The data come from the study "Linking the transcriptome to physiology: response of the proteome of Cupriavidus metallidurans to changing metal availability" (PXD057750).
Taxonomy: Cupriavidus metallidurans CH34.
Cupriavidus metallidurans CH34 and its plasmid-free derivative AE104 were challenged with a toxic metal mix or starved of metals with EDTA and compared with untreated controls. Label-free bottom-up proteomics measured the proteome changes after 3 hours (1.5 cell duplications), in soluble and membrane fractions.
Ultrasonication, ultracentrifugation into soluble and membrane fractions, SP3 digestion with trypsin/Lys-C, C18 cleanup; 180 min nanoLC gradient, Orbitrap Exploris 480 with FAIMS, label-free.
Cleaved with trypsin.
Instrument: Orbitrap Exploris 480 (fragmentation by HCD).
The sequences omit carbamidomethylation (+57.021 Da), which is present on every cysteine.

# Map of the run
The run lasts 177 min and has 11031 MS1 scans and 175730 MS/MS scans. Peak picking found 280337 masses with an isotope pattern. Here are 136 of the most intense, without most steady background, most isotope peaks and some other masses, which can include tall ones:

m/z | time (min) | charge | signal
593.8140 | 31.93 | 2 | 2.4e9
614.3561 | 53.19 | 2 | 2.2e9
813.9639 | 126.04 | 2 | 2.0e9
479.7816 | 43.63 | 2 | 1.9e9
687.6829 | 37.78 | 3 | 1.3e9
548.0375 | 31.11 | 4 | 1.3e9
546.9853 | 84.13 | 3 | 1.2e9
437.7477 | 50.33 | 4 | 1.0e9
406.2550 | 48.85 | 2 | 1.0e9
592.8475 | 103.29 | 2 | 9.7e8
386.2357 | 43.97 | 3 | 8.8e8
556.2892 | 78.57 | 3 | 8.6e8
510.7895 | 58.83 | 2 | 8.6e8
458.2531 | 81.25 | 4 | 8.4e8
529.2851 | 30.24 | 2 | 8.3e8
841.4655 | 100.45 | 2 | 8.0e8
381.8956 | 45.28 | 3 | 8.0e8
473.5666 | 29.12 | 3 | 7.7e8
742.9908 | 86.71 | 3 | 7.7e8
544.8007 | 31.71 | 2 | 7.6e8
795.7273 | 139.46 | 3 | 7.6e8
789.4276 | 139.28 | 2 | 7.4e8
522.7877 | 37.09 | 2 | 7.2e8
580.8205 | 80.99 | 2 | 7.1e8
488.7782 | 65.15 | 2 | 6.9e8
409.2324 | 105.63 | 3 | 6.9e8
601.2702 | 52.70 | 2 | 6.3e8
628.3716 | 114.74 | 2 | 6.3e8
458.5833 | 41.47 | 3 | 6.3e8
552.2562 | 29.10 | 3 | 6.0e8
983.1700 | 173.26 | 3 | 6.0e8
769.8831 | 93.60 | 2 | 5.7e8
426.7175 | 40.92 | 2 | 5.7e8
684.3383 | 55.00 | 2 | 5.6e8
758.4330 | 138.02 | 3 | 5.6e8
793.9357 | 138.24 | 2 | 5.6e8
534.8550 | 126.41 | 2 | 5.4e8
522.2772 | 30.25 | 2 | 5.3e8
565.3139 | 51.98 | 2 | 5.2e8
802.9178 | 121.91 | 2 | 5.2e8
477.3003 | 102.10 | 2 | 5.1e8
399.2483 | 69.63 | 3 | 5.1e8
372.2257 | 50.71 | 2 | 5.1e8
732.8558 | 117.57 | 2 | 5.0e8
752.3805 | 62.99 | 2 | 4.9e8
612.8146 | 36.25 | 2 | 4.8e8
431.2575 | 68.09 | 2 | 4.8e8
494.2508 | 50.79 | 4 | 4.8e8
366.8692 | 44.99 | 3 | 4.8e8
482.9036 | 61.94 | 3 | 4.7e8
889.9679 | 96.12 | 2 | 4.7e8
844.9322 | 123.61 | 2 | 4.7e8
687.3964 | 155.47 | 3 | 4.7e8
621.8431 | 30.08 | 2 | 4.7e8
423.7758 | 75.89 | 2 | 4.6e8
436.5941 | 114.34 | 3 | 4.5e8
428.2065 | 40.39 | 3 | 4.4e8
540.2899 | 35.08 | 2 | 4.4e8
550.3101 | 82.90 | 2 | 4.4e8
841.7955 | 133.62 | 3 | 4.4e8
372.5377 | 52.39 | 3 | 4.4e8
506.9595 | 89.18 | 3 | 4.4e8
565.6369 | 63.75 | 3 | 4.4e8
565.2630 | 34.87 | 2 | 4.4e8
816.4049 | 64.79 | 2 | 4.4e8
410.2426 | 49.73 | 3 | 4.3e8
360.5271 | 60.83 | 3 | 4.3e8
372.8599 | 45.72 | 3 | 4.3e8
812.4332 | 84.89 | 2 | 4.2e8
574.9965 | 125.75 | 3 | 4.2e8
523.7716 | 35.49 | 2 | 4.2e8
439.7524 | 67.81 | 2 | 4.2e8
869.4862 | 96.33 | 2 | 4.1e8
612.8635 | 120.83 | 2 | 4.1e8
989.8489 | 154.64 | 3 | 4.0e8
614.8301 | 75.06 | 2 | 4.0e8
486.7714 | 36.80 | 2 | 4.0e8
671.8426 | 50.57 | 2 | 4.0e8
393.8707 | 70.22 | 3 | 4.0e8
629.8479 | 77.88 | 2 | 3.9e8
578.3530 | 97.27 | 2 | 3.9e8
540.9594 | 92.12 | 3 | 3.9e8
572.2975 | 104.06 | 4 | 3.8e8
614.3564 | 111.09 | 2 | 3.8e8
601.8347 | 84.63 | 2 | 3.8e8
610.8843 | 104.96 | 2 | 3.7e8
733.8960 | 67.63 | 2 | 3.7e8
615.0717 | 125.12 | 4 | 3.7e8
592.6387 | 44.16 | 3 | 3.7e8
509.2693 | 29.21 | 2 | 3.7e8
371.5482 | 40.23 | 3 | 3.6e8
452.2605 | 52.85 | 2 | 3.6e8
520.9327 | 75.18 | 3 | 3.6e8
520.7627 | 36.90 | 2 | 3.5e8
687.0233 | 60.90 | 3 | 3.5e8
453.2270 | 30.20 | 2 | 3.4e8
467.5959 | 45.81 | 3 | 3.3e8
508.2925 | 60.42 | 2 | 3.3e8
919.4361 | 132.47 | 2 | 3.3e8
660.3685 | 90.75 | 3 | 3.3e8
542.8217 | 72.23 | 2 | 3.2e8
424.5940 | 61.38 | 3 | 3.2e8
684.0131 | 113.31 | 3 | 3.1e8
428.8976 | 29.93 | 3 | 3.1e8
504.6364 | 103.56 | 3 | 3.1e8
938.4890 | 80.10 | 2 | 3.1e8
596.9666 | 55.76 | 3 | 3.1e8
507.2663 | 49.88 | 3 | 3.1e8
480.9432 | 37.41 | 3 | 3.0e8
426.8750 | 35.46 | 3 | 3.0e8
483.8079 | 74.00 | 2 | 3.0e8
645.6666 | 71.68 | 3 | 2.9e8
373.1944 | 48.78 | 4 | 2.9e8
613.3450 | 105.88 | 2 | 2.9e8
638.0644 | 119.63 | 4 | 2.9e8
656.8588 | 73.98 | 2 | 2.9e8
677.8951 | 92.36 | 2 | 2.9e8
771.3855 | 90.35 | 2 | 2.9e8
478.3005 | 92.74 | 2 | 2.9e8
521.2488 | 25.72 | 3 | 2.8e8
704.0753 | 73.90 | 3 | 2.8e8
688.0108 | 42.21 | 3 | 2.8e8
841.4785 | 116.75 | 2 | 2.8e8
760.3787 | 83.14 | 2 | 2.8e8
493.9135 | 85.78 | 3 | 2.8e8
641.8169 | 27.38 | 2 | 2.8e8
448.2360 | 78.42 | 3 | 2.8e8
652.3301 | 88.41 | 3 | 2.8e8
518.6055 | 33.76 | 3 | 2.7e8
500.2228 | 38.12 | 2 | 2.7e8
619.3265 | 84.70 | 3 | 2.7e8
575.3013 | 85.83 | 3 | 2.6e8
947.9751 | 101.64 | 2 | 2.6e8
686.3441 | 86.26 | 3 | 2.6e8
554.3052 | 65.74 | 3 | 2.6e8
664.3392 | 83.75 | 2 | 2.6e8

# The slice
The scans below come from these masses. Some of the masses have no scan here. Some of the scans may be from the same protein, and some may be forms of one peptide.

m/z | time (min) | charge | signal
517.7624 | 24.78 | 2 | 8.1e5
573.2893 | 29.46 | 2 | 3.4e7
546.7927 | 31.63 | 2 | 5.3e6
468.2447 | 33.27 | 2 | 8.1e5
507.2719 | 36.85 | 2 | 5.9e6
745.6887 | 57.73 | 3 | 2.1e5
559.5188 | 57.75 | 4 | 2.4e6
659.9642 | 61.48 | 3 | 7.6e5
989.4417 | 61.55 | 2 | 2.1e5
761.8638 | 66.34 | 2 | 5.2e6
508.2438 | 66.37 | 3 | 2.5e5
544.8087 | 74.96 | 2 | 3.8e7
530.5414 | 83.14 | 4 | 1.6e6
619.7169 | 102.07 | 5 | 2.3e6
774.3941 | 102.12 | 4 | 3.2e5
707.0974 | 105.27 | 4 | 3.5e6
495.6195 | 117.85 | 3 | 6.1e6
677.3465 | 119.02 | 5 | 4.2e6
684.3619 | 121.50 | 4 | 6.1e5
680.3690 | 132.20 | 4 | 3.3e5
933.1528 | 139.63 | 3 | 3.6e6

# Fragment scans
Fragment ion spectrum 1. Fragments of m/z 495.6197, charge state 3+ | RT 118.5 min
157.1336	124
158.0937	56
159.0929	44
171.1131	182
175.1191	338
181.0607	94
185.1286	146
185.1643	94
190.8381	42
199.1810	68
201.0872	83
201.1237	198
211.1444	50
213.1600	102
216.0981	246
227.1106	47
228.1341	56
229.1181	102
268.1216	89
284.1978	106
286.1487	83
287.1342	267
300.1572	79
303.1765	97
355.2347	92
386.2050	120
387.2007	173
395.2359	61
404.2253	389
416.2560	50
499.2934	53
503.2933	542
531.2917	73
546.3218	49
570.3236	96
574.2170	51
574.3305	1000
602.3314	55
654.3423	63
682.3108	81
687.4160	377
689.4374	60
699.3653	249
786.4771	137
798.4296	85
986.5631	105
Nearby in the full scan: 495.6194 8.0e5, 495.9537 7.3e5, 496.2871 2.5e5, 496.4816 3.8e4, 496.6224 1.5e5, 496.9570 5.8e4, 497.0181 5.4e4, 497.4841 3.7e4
Proposed sequence: SQAVLAEVLAVTQR
Assignment confidence: almost certain, 99%
Assigned peaks:
175.1191 → y(1)
303.1765 → y(2)
404.2253 → y(3)
503.2933 → y(4)
574.3305 → y(5)
687.4160 → y(6)
786.4771 → y(7)
986.5631 → y(9)
216.0981 → b(2)
287.1342 → b(3)
386.2050 → b(4)
499.2934 → b(5)
570.3236 → b(6)
699.3653 → b(7)
798.4296 → b(8)
158.0937 → y(1)-NH3
286.1487 → y(2)-NH3
387.2007 → y(3)-NH3
157.1336 → internal LA-CO
171.1131 → internal AV
185.1286 → internal LA
185.1643 → internal VL-CO
201.0872 → internal AE
201.1237 → internal VT
213.1600 → internal VL
229.1181 → internal EV
284.1978 → internal AVL
300.1572 → internal AEV
355.2347 → internal AVLA

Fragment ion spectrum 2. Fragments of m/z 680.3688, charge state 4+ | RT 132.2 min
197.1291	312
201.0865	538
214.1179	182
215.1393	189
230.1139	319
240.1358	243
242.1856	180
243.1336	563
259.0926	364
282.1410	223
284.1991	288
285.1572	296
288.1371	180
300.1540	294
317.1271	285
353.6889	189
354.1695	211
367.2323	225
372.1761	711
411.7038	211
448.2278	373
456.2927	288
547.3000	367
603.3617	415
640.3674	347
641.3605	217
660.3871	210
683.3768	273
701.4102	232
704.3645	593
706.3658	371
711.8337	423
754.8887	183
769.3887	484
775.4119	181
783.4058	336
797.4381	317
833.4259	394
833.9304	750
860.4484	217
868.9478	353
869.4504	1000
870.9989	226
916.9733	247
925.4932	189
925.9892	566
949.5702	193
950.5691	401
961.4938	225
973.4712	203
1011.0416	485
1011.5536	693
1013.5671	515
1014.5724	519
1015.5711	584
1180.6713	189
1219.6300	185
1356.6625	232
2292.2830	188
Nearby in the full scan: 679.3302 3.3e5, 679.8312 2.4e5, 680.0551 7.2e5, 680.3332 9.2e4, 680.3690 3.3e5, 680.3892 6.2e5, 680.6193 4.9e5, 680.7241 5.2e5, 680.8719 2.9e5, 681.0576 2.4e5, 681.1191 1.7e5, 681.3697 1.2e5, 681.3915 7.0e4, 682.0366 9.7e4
Proposed sequence: AIVNAMVGLLATGGSTNHTIHLVAMAR
Assignment confidence: highly likely, 90%
Assigned peaks:
448.2278 → y(4)
547.3000 → y(5)
660.3871 → y(6)
797.4381 → y(7)
833.4259 → y(16)²⁺
868.9478 → y(17)²⁺
925.4932 → y(18)²⁺
284.1991 → b(3)
961.4938 → b(20)²⁺
860.4484 → y(17)-NH3²⁺
916.9733 → y(18)-NH3²⁺
833.9304 → y(16)²⁺ iso1

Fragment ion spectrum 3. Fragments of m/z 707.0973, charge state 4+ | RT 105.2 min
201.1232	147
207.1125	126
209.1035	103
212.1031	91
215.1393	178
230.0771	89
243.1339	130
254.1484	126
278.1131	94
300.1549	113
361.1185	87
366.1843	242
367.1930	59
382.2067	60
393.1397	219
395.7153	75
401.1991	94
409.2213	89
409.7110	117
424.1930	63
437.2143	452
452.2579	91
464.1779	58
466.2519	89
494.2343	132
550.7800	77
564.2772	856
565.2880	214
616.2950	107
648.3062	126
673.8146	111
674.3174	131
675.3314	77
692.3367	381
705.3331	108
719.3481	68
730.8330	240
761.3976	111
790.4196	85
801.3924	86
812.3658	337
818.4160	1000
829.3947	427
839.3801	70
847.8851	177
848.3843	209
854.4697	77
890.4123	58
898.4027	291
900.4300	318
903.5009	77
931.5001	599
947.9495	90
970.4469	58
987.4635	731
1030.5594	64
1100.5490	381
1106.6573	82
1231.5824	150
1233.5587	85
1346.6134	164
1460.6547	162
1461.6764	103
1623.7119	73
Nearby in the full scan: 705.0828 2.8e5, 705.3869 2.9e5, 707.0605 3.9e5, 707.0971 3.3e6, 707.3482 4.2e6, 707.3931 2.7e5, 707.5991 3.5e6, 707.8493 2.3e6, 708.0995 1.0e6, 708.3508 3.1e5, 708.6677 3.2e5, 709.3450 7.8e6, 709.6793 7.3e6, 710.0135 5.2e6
Proposed sequence: VEHAPNLGIVTAYNDMLSAHQPYER
Assignment confidence: almost certain, 99%
Assigned peaks:
564.2772 → y(4)
692.3367 → y(5)
829.3947 → y(6)
900.4300 → y(7)
987.4635 → y(8)
494.2343 → y(8)²⁺
1100.5490 → y(9)
550.7800 → y(9)²⁺
1231.5824 → y(10)
616.2950 → y(10)²⁺
1346.6134 → y(11)
673.8146 → y(11)²⁺
1460.6547 → y(12)
730.8330 → y(12)²⁺
1623.7119 → y(13)
812.3658 → y(13)²⁺
847.8851 → y(14)²⁺
898.4027 → y(15)²⁺
947.9495 → y(16)²⁺
437.2143 → b(4)
648.3062 → b(6)
761.3976 → b(7)
818.4160 → b(8)
409.7110 → b(8)²⁺
931.5001 → b(9)
466.2519 → b(9)²⁺
1030.5594 → b(10)
674.3174 → y(5)-H2O
970.4469 → y(8)-NH3
839.3801 → y(14)-NH3²⁺
801.3924 → b(8)-NH3
401.1991 → b(8)-NH3²⁺
201.1232 → a(2)
409.2213 → a(4)
790.4196 → a(8)
903.5009 → a(9)
209.1035 → internal HA
212.1031 → internal PN
230.0771 → internal ND
278.1131 → internal YN
361.1185 → internal NDM
382.2067 → internal PNLG
393.1397 → internal YND
424.1930 → internal SAHQ
464.1779 → internal AYND
848.3843 → y(14)²⁺ iso1

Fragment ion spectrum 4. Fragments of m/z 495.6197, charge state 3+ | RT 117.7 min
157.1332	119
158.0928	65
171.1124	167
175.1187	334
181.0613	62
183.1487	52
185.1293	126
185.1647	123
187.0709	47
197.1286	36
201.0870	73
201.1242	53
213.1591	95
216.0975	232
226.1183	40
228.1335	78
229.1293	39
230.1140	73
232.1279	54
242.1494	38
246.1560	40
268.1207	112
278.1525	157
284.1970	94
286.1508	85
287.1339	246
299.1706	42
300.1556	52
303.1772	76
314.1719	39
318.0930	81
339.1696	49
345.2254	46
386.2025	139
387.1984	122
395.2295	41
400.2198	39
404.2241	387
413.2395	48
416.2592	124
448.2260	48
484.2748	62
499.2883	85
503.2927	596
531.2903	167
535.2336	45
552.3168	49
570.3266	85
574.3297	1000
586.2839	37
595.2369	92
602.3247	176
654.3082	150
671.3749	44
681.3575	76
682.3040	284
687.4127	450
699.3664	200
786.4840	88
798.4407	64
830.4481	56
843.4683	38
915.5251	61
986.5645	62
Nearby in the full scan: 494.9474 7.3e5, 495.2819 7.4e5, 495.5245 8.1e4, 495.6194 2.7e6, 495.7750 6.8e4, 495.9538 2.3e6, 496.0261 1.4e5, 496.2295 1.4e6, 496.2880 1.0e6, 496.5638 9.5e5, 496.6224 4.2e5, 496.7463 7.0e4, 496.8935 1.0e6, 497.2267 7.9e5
Same precursor as scan 1. The peaks in common include scan 1's y(1), y(2), y(3), y(4), y(5), y(6), y(7) and y(9).
Proposed sequence: SQAVLAEVLAVTQR
Assignment confidence: almost certain, 99%
Assigned peaks:
175.1187 → y(1)
303.1772 → y(2)
404.2241 → y(3)
503.2927 → y(4)
574.3297 → y(5)
687.4127 → y(6)
786.4840 → y(7)
915.5251 → y(8)
986.5645 → y(9)
216.0975 → b(2)
287.1339 → b(3)
386.2025 → b(4)
499.2883 → b(5)
570.3266 → b(6)
699.3664 → b(7)
798.4407 → b(8)
158.0928 → y(1)-NH3
286.1508 → y(2)-NH3
387.1984 → y(3)-NH3
552.3168 → b(6)-H2O
681.3575 → b(7)-H2O
671.3749 → a(7)
157.1332 → internal LA-CO
171.1124 → internal AV
185.1293 → internal LA
185.1647 → internal VL-CO
201.0870 → internal AE
201.1242 → internal VT
213.1591 → internal VL
230.1140 → internal TQ
284.1970 → internal AVL
299.1706 → internal QAV
300.1556 → internal AEV
314.1719 → internal LAE
400.2198 → internal AVTQ
413.2395 → internal VLAE

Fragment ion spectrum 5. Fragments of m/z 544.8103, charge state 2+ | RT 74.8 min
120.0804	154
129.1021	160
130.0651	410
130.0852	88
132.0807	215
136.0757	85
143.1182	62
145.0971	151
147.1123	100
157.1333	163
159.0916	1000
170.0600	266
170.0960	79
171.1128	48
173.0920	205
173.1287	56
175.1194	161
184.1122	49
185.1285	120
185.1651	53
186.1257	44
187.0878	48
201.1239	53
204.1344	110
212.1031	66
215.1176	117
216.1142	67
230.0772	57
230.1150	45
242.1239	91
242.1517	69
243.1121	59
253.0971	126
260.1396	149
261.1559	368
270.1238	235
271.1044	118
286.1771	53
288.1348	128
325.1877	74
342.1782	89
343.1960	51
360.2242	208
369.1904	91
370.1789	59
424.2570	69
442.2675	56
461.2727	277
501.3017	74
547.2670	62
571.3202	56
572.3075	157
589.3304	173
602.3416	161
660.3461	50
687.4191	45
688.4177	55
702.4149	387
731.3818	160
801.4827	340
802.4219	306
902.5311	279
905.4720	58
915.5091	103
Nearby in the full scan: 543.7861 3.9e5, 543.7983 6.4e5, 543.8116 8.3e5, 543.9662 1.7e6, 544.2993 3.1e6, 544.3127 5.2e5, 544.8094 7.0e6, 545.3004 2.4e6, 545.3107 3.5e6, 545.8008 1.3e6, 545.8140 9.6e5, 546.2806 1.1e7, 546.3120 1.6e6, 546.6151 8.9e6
Proposed sequence: WTVLQTVGGK
Assignment confidence: almost certain, 99%
Assigned peaks:
147.1123 → y(1)
204.1344 → y(2)
261.1559 → y(3)
360.2242 → y(4)
461.2727 → y(5)
589.3304 → y(6)
702.4149 → y(7)
801.4827 → y(8)
902.5311 → y(9)
288.1348 → b(2)
129.1021 → y(1)-H2O
130.0852 → y(1)-NH3
186.1257 → y(2)-H2O
343.1960 → y(4)-NH3
571.3202 → y(6)-H2O
572.3075 → y(6)-NH3
270.1238 → b(2)-H2O
369.1904 → b(3)-H2O
260.1396 → a(2)
173.1287 → internal TV-CO
201.1239 → internal TV
212.1031 → internal QT-H2O
230.1150 → internal QT
242.1517 → internal LQ
442.2675 → internal TVLQ
159.0916 → immonium W

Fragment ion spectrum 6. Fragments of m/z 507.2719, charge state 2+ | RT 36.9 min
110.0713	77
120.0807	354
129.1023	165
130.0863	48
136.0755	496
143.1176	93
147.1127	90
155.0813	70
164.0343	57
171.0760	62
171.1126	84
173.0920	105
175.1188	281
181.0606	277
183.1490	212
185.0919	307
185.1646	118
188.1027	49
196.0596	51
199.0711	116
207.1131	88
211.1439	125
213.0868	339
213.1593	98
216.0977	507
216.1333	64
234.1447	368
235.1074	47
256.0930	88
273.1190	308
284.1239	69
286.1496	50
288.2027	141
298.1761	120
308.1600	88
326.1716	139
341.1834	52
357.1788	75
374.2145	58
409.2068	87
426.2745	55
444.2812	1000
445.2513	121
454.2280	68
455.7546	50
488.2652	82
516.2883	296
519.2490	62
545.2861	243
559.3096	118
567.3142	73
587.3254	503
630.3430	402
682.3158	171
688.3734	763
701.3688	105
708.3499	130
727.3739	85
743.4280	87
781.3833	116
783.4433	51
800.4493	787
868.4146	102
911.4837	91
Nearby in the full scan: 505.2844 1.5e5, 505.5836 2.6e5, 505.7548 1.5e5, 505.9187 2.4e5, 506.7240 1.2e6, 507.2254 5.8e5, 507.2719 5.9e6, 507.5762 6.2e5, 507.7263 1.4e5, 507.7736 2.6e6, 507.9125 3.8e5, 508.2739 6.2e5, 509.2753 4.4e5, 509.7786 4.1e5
Proposed sequence: DPLTAAAAQR
Assignment confidence: almost certain, 99%
Assigned peaks:
175.1188 → y(1)
374.2145 → y(3)
445.2513 → y(4)
516.2883 → y(5)
587.3254 → y(6)
688.3734 → y(7)
213.0868 → b(2)
326.1716 → b(3)
286.1496 → y(2)-NH3
783.4433 → y(8)-H2O
308.1600 → b(3)-H2O
409.2068 → b(4)-H2O
185.0919 → a(2)
298.1761 → a(3)

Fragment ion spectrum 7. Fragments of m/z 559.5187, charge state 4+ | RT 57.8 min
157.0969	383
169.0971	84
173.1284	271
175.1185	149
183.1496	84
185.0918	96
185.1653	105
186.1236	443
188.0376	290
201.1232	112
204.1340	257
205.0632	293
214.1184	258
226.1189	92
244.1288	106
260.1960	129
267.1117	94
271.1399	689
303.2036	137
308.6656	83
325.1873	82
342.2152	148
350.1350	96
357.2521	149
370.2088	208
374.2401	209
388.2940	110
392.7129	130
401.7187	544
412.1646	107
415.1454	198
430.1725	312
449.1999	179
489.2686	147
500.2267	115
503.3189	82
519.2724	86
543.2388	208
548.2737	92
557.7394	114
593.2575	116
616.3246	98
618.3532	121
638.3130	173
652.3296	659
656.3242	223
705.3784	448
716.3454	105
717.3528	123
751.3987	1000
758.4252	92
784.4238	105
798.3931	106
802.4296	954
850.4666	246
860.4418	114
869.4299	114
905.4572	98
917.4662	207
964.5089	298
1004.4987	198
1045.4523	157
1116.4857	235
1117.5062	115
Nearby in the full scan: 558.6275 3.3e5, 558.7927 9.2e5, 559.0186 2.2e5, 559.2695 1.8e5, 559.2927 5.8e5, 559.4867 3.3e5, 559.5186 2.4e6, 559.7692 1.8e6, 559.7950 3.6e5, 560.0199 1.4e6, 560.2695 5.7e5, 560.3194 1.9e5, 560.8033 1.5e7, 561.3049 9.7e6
Proposed sequence: GM(+15.99)SCANLAHGYAALPSDDKLK
Assignment confidence: highly likely, 90%
Assigned peaks:
260.1960 → y(2)
388.2940 → y(3)
503.3189 → y(4)
618.3532 → y(5)
705.3784 → y(6)
802.4296 → y(7)
401.7187 → y(7)²⁺
205.0632 → b(2)
784.4238 → y(7)-H2O
392.7129 → y(7)-H2O²⁺
370.2088 → internal ANLA
415.1454 → internal PSDD
543.2388 → internal PSDDK
656.3242 → internal PSDDKL

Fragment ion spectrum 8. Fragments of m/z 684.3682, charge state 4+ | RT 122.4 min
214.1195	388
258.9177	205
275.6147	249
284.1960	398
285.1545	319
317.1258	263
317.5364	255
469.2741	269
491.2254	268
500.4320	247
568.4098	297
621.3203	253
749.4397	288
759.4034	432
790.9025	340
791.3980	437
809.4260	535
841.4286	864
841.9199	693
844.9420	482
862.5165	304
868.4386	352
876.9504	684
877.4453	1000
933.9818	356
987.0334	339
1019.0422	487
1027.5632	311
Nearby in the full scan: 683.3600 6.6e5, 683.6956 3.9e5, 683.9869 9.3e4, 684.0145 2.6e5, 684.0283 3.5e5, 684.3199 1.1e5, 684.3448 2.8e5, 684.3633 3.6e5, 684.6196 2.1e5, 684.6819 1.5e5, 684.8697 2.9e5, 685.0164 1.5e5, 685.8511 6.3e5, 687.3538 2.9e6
Against scan 2, the neutral mass is about 16.00 Da heavier. The peaks in common include that scan's b(3). Shifted by that mass, divided by the ion's charge: scan 2's y(16)²⁺ to 841.4286, y(17)²⁺ to 876.9504.
Proposed sequence: AIVNAMVGLLATGGSTNHTIHLVAM(+15.99)AR
Assignment confidence: about even, 60%
Other contenders: something else - about even, 40%
Assigned peaks:
1027.5632 → y(9)
790.9025 → y(15)²⁺
841.4286 → y(16)²⁺
876.9504 → y(17)²⁺
284.1960 → b(3)
469.2741 → b(5)
749.4397 → y(7)-CH4SO
809.4260 → y(16)-CH4SO²⁺
844.9420 → y(17)-CH4SO²⁺
868.4386 → y(17)-NH3²⁺
285.1545 → internal VNA
317.1258 → internal NAM
791.3980 → y(15)²⁺ iso1
877.4453 → y(17)²⁺ iso1

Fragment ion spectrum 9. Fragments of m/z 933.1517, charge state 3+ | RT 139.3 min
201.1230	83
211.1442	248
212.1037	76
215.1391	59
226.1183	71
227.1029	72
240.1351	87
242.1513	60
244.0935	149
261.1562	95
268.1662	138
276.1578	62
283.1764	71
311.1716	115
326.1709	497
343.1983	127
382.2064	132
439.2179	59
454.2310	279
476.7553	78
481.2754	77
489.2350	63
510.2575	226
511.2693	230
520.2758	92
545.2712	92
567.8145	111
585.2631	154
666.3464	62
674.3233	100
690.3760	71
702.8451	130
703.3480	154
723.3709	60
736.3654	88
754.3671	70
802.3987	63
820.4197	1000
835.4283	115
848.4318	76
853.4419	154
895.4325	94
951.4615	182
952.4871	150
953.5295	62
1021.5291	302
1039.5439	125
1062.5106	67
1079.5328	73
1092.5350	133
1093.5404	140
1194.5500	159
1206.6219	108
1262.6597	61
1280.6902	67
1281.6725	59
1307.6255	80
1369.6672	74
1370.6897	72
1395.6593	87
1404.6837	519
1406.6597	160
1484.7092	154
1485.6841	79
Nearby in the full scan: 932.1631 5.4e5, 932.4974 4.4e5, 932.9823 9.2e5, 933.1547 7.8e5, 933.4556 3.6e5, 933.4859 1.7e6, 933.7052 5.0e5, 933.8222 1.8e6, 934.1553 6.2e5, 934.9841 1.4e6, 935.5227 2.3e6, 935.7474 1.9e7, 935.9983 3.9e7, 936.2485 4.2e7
Proposed sequence: LAGPAADGTVVSLAGLPLDQMPGGVAYEK
Assignment confidence: almost certain, 99%
Assigned peaks:
276.1578 → y(2)
439.2179 → y(3)
510.2575 → y(4)
666.3464 → y(6)
723.3709 → y(7)
820.4197 → y(8)
951.4615 → y(9)
1079.5328 → y(10)
1194.5500 → y(11)
1307.6255 → y(12)
1404.6837 → y(13)
702.8451 → y(13)²⁺
242.1513 → b(3)
481.2754 → b(6)
754.3671 → b(9)
853.4419 → b(10)
1039.5439 → b(12)
1280.6902 → b(15)
802.3987 → y(8)-H2O
1062.5106 → y(10)-NH3
736.3654 → b(9)-H2O
835.4283 → b(10)-H2O
1021.5291 → b(12)-H2O
1262.6597 → b(15)-H2O
201.1230 → internal TV
211.1442 → internal LP
212.1037 → internal PGG
226.1183 → internal AGP
240.1351 → internal PAA
244.0935 → internal DQ
268.1662 → internal GLP
311.1716 → internal PGGV
326.1709 → internal PLD
382.2064 → internal PGGVA
454.2310 → internal PLDQ
545.2712 → internal PGGVAY
703.3480 → y(13)²⁺ iso1

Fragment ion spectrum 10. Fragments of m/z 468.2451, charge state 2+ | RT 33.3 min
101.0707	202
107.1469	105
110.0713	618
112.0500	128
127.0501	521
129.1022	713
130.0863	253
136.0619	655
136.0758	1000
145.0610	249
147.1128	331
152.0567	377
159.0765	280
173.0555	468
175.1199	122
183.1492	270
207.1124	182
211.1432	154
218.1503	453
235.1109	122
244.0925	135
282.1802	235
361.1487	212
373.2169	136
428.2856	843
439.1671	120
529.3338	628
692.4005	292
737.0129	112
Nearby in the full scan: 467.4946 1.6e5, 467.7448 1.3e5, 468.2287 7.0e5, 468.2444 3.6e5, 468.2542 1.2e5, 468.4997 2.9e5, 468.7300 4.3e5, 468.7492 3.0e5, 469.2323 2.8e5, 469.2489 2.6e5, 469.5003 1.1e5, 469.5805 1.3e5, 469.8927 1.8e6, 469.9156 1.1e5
Proposed sequence: GDAYTPLAK
Assignment confidence: almost certain, 99%
Assigned peaks:
147.1128 → y(1)
218.1503 → y(2)
428.2856 → y(4)
529.3338 → y(5)
692.4005 → y(6)
173.0555 → b(2)
244.0925 → b(3)
129.1022 → y(1)-H2O
130.0863 → y(1)-NH3
373.2169 → y(7)-H2O²⁺
145.0610 → a(2)
183.1492 → internal PL-CO
211.1432 → internal PL
282.1802 → internal PLA
136.0758 → immonium Y

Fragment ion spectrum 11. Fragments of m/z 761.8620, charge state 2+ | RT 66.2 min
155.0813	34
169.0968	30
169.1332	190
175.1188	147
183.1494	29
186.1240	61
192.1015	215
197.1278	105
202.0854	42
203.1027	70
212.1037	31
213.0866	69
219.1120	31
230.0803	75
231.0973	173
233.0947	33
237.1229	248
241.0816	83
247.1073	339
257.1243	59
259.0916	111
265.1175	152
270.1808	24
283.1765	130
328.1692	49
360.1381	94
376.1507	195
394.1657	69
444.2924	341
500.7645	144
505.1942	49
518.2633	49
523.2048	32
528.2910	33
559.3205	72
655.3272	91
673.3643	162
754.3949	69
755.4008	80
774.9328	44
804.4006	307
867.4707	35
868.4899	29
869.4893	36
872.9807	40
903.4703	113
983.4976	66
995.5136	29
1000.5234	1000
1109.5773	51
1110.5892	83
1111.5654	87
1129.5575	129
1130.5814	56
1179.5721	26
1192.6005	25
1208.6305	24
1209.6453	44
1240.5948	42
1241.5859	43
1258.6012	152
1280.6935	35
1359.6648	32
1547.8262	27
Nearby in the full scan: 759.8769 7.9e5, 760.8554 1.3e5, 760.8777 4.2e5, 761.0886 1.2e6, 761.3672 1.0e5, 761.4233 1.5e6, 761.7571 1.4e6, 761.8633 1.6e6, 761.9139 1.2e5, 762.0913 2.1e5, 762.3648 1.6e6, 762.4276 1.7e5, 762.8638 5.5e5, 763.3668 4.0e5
Proposed sequence: YTEEPVMNDGVLR
Assignment confidence: almost certain, 99%
Assigned peaks:
175.1188 → y(1)
444.2924 → y(4)
559.3205 → y(5)
673.3643 → y(6)
804.4006 → y(7)
903.4703 → y(8)
1000.5234 → y(9)
500.7645 → y(9)²⁺
1129.5575 → y(10)
1258.6012 → y(11)
1359.6648 → y(12)
265.1175 → b(2)
394.1657 → b(3)
523.2048 → b(4)
983.4976 → y(9)-NH3
1111.5654 → y(10)-H2O
1240.5948 → y(11)-H2O
1241.5859 → y(11)-NH3
247.1073 → b(2)-H2O
376.1507 → b(3)-H2O
505.1942 → b(4)-H2O
237.1229 → a(2)
169.1332 → internal PV-CO
197.1278 → internal PV
203.1027 → internal TE-CO
213.0866 → internal TE-H2O
231.0973 → internal TE
241.0816 → internal EE-H2O
259.0916 → internal EE
270.1808 → internal GVL
328.1692 → internal PVM
360.1381 → internal TEE

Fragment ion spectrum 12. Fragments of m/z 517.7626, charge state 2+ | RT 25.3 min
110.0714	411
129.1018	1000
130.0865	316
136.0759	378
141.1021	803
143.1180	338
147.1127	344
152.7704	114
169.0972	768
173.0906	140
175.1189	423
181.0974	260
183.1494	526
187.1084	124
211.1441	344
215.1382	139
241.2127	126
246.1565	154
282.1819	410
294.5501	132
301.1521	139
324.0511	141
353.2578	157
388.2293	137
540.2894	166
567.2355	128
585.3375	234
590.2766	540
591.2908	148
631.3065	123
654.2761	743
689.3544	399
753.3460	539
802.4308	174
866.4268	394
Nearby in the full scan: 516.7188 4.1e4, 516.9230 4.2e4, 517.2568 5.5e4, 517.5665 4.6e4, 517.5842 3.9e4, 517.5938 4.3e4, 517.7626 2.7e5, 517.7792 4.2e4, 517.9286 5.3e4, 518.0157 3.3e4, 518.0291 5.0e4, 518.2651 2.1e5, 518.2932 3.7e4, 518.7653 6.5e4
Proposed sequence: APLVSGEM(+15.99)SK
Assignment confidence: almost certain, 99%
Assigned peaks:
147.1127 → y(1)
654.2761 → y(6)
753.3460 → y(7)
866.4268 → y(8)
169.0972 → b(2)
282.1819 → b(3)
129.1018 → y(1)-H2O
130.0865 → y(1)-NH3
590.2766 → y(6)-CH4SO
802.4308 → y(8)-CH4SO
141.1021 → a(2)

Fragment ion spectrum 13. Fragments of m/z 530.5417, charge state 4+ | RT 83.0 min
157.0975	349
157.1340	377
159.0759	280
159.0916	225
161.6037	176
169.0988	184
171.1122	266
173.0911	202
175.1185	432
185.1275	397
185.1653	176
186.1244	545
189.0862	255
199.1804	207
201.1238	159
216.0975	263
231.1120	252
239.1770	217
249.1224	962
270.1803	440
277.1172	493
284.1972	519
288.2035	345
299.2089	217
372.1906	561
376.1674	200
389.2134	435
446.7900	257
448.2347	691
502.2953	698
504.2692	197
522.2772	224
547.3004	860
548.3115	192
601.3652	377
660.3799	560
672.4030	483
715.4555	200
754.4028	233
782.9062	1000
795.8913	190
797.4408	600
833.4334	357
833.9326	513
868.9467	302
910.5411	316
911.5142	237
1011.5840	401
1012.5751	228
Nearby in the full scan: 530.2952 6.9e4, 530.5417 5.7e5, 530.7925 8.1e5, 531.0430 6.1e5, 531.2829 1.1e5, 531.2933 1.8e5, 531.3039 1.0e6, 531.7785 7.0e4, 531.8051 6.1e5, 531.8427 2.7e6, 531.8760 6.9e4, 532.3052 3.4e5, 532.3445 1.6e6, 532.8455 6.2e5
Relative to scan 2, this peptide measures about 599.31 Da lighter. Recurring here: scan 2's y(4), y(5), y(6), y(7), y(16)²⁺ and y(17)²⁺.
Proposed sequence: VGLLATGGSTNHTIHLVAMAR
Assignment confidence: almost certain, 99%
Assigned peaks:
175.1185 → y(1)
448.2347 → y(4)
547.3004 → y(5)
660.3799 → y(6)
797.4408 → y(7)
910.5411 → y(8)
1011.5840 → y(9)
754.4028 → y(14)²⁺
782.9062 → y(15)²⁺
522.2772 → y(15)³⁺
833.4334 → y(16)²⁺
868.9467 → y(17)²⁺
157.0975 → b(2)
270.1803 → b(3)
216.0975 → internal TGG
284.1972 → internal GLL
833.9326 → y(16)²⁺ iso1

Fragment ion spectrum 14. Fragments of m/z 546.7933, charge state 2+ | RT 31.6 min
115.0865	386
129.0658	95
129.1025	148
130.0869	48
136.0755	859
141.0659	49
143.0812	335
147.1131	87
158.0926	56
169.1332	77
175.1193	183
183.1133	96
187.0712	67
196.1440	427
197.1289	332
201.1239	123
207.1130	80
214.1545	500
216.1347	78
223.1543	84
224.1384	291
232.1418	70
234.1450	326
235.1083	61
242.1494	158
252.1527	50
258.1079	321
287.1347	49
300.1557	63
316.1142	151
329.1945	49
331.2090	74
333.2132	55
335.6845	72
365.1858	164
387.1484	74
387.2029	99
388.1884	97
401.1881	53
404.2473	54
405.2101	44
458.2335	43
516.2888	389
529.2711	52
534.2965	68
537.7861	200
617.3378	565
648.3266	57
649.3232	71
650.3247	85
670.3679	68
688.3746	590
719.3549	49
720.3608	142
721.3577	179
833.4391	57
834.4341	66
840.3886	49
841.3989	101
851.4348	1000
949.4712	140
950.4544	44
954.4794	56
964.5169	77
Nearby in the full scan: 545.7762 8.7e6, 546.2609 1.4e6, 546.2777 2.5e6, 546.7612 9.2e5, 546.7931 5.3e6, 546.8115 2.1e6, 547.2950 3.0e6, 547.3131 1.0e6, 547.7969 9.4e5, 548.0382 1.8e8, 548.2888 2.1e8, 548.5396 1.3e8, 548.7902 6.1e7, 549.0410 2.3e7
Proposed sequence: QLYATGQVGR
Assignment confidence: almost certain, 99%
Assigned peaks:
175.1193 → y(1)
232.1418 → y(2)
331.2090 → y(3)
516.2888 → y(5)
617.3378 → y(6)
688.3746 → y(7)
851.4348 → y(8)
964.5169 → y(9)
242.1494 → b(2)
405.2101 → b(3)
158.0926 → y(1)-NH3
670.3679 → y(7)-H2O
335.6845 → y(7)-H2O²⁺
224.1384 → b(2)-H2O
387.2029 → b(3)-H2O
388.1884 → b(3)-NH3
458.2335 → b(4)-H2O
214.1545 → a(2)
537.7861 → precursor-H2O²⁺
207.1130 → internal YA-CO
235.1083 → internal YA
287.1347 → internal TGQ
136.0755 → immonium Y

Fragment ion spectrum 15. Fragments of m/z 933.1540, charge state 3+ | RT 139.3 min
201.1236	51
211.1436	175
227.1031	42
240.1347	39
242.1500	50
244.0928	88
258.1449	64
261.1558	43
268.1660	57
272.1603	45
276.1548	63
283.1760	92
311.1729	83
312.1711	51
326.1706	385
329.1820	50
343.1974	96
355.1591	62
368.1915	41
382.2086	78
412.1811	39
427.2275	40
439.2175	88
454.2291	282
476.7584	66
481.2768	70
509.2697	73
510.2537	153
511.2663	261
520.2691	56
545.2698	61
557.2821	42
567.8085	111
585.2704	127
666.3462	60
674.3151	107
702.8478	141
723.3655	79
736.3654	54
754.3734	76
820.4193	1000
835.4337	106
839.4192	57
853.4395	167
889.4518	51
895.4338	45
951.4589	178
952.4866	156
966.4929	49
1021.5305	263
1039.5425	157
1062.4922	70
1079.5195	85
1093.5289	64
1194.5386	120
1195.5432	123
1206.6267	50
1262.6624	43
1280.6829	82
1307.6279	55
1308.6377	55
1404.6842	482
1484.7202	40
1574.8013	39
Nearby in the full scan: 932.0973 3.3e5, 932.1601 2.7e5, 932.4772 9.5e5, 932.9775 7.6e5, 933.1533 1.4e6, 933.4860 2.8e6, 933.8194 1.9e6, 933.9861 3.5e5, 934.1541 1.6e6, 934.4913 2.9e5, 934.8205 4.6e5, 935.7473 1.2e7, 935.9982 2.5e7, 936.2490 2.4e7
Same precursor as scan 9 and at about the same time. Recurring here: scan 9's y(7), y(8), y(9), y(10), y(11), y(12), y(13) and y(13)²⁺.
Proposed sequence: LAGPAADGTVVSLAGLPLDQMPGGVAYEK
Assignment confidence: almost certain, 99%
Assigned peaks:
276.1548 → y(2)
439.2175 → y(3)
510.2537 → y(4)
666.3462 → y(6)
723.3655 → y(7)
820.4193 → y(8)
951.4589 → y(9)
1079.5195 → y(10)
1194.5386 → y(11)
1307.6279 → y(12)
1404.6842 → y(13)
702.8478 → y(13)²⁺
1574.8013 → y(15)
242.1500 → b(3)
481.2768 → b(6)
754.3734 → b(9)
853.4395 → b(10)
1039.5425 → b(12)
1280.6829 → b(15)
258.1449 → y(2)-H2O
1062.4922 → y(10)-NH3
736.3654 → b(9)-H2O
835.4337 → b(10)-H2O
1021.5305 → b(12)-H2O
1262.6624 → b(15)-H2O
201.1236 → internal TV
211.1436 → internal LP
240.1347 → internal PAA
244.0928 → internal DQ
268.1660 → internal GLP
272.1603 → internal SLA
311.1729 → internal PGGV
326.1706 → internal PLD
329.1820 → internal SLAG
355.1591 → internal PAAD
382.2086 → internal PGGVA
412.1811 → internal PAADG
454.2291 → internal PLDQ
545.2698 → internal PGGVAY
585.2704 → internal PLDQM
1195.5432 → y(11) iso1
1308.6377 → y(12) iso1

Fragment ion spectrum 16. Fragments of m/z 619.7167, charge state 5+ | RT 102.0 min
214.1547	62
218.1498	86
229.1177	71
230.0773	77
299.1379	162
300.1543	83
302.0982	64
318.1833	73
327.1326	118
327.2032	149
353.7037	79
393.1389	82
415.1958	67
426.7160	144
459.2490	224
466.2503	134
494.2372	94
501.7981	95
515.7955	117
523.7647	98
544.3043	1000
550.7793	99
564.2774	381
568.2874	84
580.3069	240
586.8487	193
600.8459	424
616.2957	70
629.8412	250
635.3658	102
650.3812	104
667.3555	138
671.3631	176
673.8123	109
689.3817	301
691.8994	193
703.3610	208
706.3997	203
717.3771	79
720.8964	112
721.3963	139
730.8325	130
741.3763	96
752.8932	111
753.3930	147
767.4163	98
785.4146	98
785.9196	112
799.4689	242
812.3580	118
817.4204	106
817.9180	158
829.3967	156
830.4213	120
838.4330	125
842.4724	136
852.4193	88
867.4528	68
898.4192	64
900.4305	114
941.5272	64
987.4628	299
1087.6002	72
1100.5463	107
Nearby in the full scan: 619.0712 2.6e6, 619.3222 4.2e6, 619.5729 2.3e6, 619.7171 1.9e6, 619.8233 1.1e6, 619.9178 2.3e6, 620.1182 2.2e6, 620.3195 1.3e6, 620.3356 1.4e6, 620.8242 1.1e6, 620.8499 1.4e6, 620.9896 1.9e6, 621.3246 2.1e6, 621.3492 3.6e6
Against scan 3, the neutral mass is about 269.19 Da heavier. Shared peaks include that scan's y(8), y(8)²⁺, y(9), y(9)²⁺, y(10)²⁺, y(11)²⁺, y(12)²⁺ and y(13)²⁺. Moved by the same mass, divided by the ion's charge: scan 3's b(4) to 706.3997 (b(6) here), b(8) to 1087.6002 (b(10) here), b(8)²⁺ to 544.3043 (b(10)²⁺ here), b(9)²⁺ to 600.8459 (b(11)²⁺ here).
Proposed sequence: LRVEHAPNLGIVTAYNDMLSAHQPYER
Assignment confidence: almost certain, 99%
Assigned peaks:
564.2774 → y(4)
829.3967 → y(6)
415.1958 → y(6)²⁺
900.4305 → y(7)
987.4628 → y(8)
494.2372 → y(8)²⁺
1100.5463 → y(9)
550.7793 → y(9)²⁺
616.2957 → y(10)²⁺
673.8123 → y(11)²⁺
730.8325 → y(12)²⁺
812.3580 → y(13)²⁺
635.3658 → b(5)
318.1833 → b(5)²⁺
706.3997 → b(6)
353.7037 → b(6)²⁺
459.2490 → b(8)²⁺
515.7955 → b(9)²⁺
1087.6002 → b(10)
544.3043 → b(10)²⁺
600.8459 → b(11)²⁺
650.3812 → b(12)²⁺
703.3610 → b(19)³⁺
689.3817 → b(6)-NH3
691.8994 → b(13)-H2O²⁺
229.1177 → internal VE
230.0773 → internal ND
393.1389 → internal YND

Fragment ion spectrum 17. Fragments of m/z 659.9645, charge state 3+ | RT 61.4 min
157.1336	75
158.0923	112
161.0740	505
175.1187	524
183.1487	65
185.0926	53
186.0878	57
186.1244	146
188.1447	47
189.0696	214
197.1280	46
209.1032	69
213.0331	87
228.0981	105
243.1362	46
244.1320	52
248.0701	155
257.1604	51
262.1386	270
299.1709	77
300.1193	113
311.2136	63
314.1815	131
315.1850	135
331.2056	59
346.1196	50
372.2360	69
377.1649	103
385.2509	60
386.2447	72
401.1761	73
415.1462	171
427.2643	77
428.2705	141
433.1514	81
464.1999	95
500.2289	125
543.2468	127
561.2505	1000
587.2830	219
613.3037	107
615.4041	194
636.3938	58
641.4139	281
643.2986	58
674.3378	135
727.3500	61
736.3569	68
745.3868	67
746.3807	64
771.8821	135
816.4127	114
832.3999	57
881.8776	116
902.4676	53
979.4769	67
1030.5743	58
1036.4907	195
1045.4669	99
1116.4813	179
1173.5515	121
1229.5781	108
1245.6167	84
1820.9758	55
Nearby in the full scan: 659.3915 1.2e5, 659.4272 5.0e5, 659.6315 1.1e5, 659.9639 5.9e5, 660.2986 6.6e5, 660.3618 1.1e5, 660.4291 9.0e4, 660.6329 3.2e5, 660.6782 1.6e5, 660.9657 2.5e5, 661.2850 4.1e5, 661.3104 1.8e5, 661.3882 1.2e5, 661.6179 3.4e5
Proposed sequence: GMSCANLAHGYAALPSDDK
Assignment confidence: almost certain, 99%
Assigned peaks:
262.1386 → y(2)
377.1649 → y(3)
464.1999 → y(4)
561.2505 → y(5)
674.3378 → y(6)
745.3868 → y(7)
816.4127 → y(8)
979.4769 → y(9)
1036.4907 → y(10)
1173.5515 → y(11)
587.2830 → y(11)²⁺
736.3569 → y(14)²⁺
771.8821 → y(15)²⁺
189.0696 → b(2)
244.1320 → y(2)-H2O
543.2468 → y(5)-H2O
727.3500 → y(7)-H2O
161.0740 → a(2)
158.0923 → internal AN-CO
185.0926 → internal PS
186.0878 → internal AN
209.1032 → internal AH
248.0701 → internal SC
299.1709 → internal ANL
300.1193 → internal PSD
346.1196 → internal CAN
415.1462 → internal PSDD
433.1514 → internal SCAN

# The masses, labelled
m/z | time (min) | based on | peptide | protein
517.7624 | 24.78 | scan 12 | APLVSGEM(+15.99)SK | ABC-type transporter, periplasmic component (Branched-chain amino acid transport) (Q1LHL6)
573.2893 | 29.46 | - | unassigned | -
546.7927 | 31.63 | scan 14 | QLYATGQVGR | edd
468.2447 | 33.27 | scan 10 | GDAYTPLAK | edd
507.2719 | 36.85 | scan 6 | DPLTAAAAQR | edd
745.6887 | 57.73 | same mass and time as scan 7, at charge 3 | GM(+15.99)SCANLAHGYAALPSDDKLK | edd
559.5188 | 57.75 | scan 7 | GM(+15.99)SCANLAHGYAALPSDDKLK | edd
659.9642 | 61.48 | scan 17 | GMSCANLAHGYAALPSDDK | edd
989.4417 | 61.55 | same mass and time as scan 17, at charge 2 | GMSCANLAHGYAALPSDDK | edd
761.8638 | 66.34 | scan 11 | YTEEPVMNDGVLR | edd
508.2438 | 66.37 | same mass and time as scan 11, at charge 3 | YTEEPVMNDGVLR | edd
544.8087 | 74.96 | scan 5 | WTVLQTVGGK | ABC-type transporter, periplasmic component (Branched-chain amino acid transport) (Q1LHL6)
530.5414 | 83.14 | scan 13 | VGLLATGGSTNHTIHLVAMAR | edd
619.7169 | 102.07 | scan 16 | LRVEHAPNLGIVTAYNDMLSAHQPYER | edd
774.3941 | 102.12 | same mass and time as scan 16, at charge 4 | LRVEHAPNLGIVTAYNDMLSAHQPYER | edd
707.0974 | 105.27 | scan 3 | VEHAPNLGIVTAYNDMLSAHQPYER | edd
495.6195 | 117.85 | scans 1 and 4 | SQAVLAEVLAVTQR | edd
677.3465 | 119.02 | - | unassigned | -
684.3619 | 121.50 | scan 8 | AIVNAMVGLLATGGSTNHTIHLVAM(+15.99)AR (uncertain) | edd, if the peptide is right
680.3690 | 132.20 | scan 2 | AIVNAMVGLLATGGSTNHTIHLVAMAR | edd
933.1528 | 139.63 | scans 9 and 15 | LAGPAADGTVVSLAGLPLDQMPGGVAYEK | ABC-type transporter, periplasmic component (Branched-chain amino acid transport) (Q1LHL6)

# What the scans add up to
- Scans 1, 2, 3, 4, 6, 7, 10, 11, 13, 14, 16 and 17: 11 peptides of Phosphogluconate dehydratase (edd, Q1LPJ5). These scans cover residues 2-15, 43-90, 199-208, 259-268, 276-284, 290-316 and 385-397 of its 629 residues. Scan 8 may belong here too.
- Scans 5, 9, 12 and 15: 3 peptides of ABC-type transporter, periplasmic component (Branched-chain amino acid transport) (Rmet_3488, Q1LHL6). These scans cover residues 251-260, 267-295 and 374-383 of its 383 residues.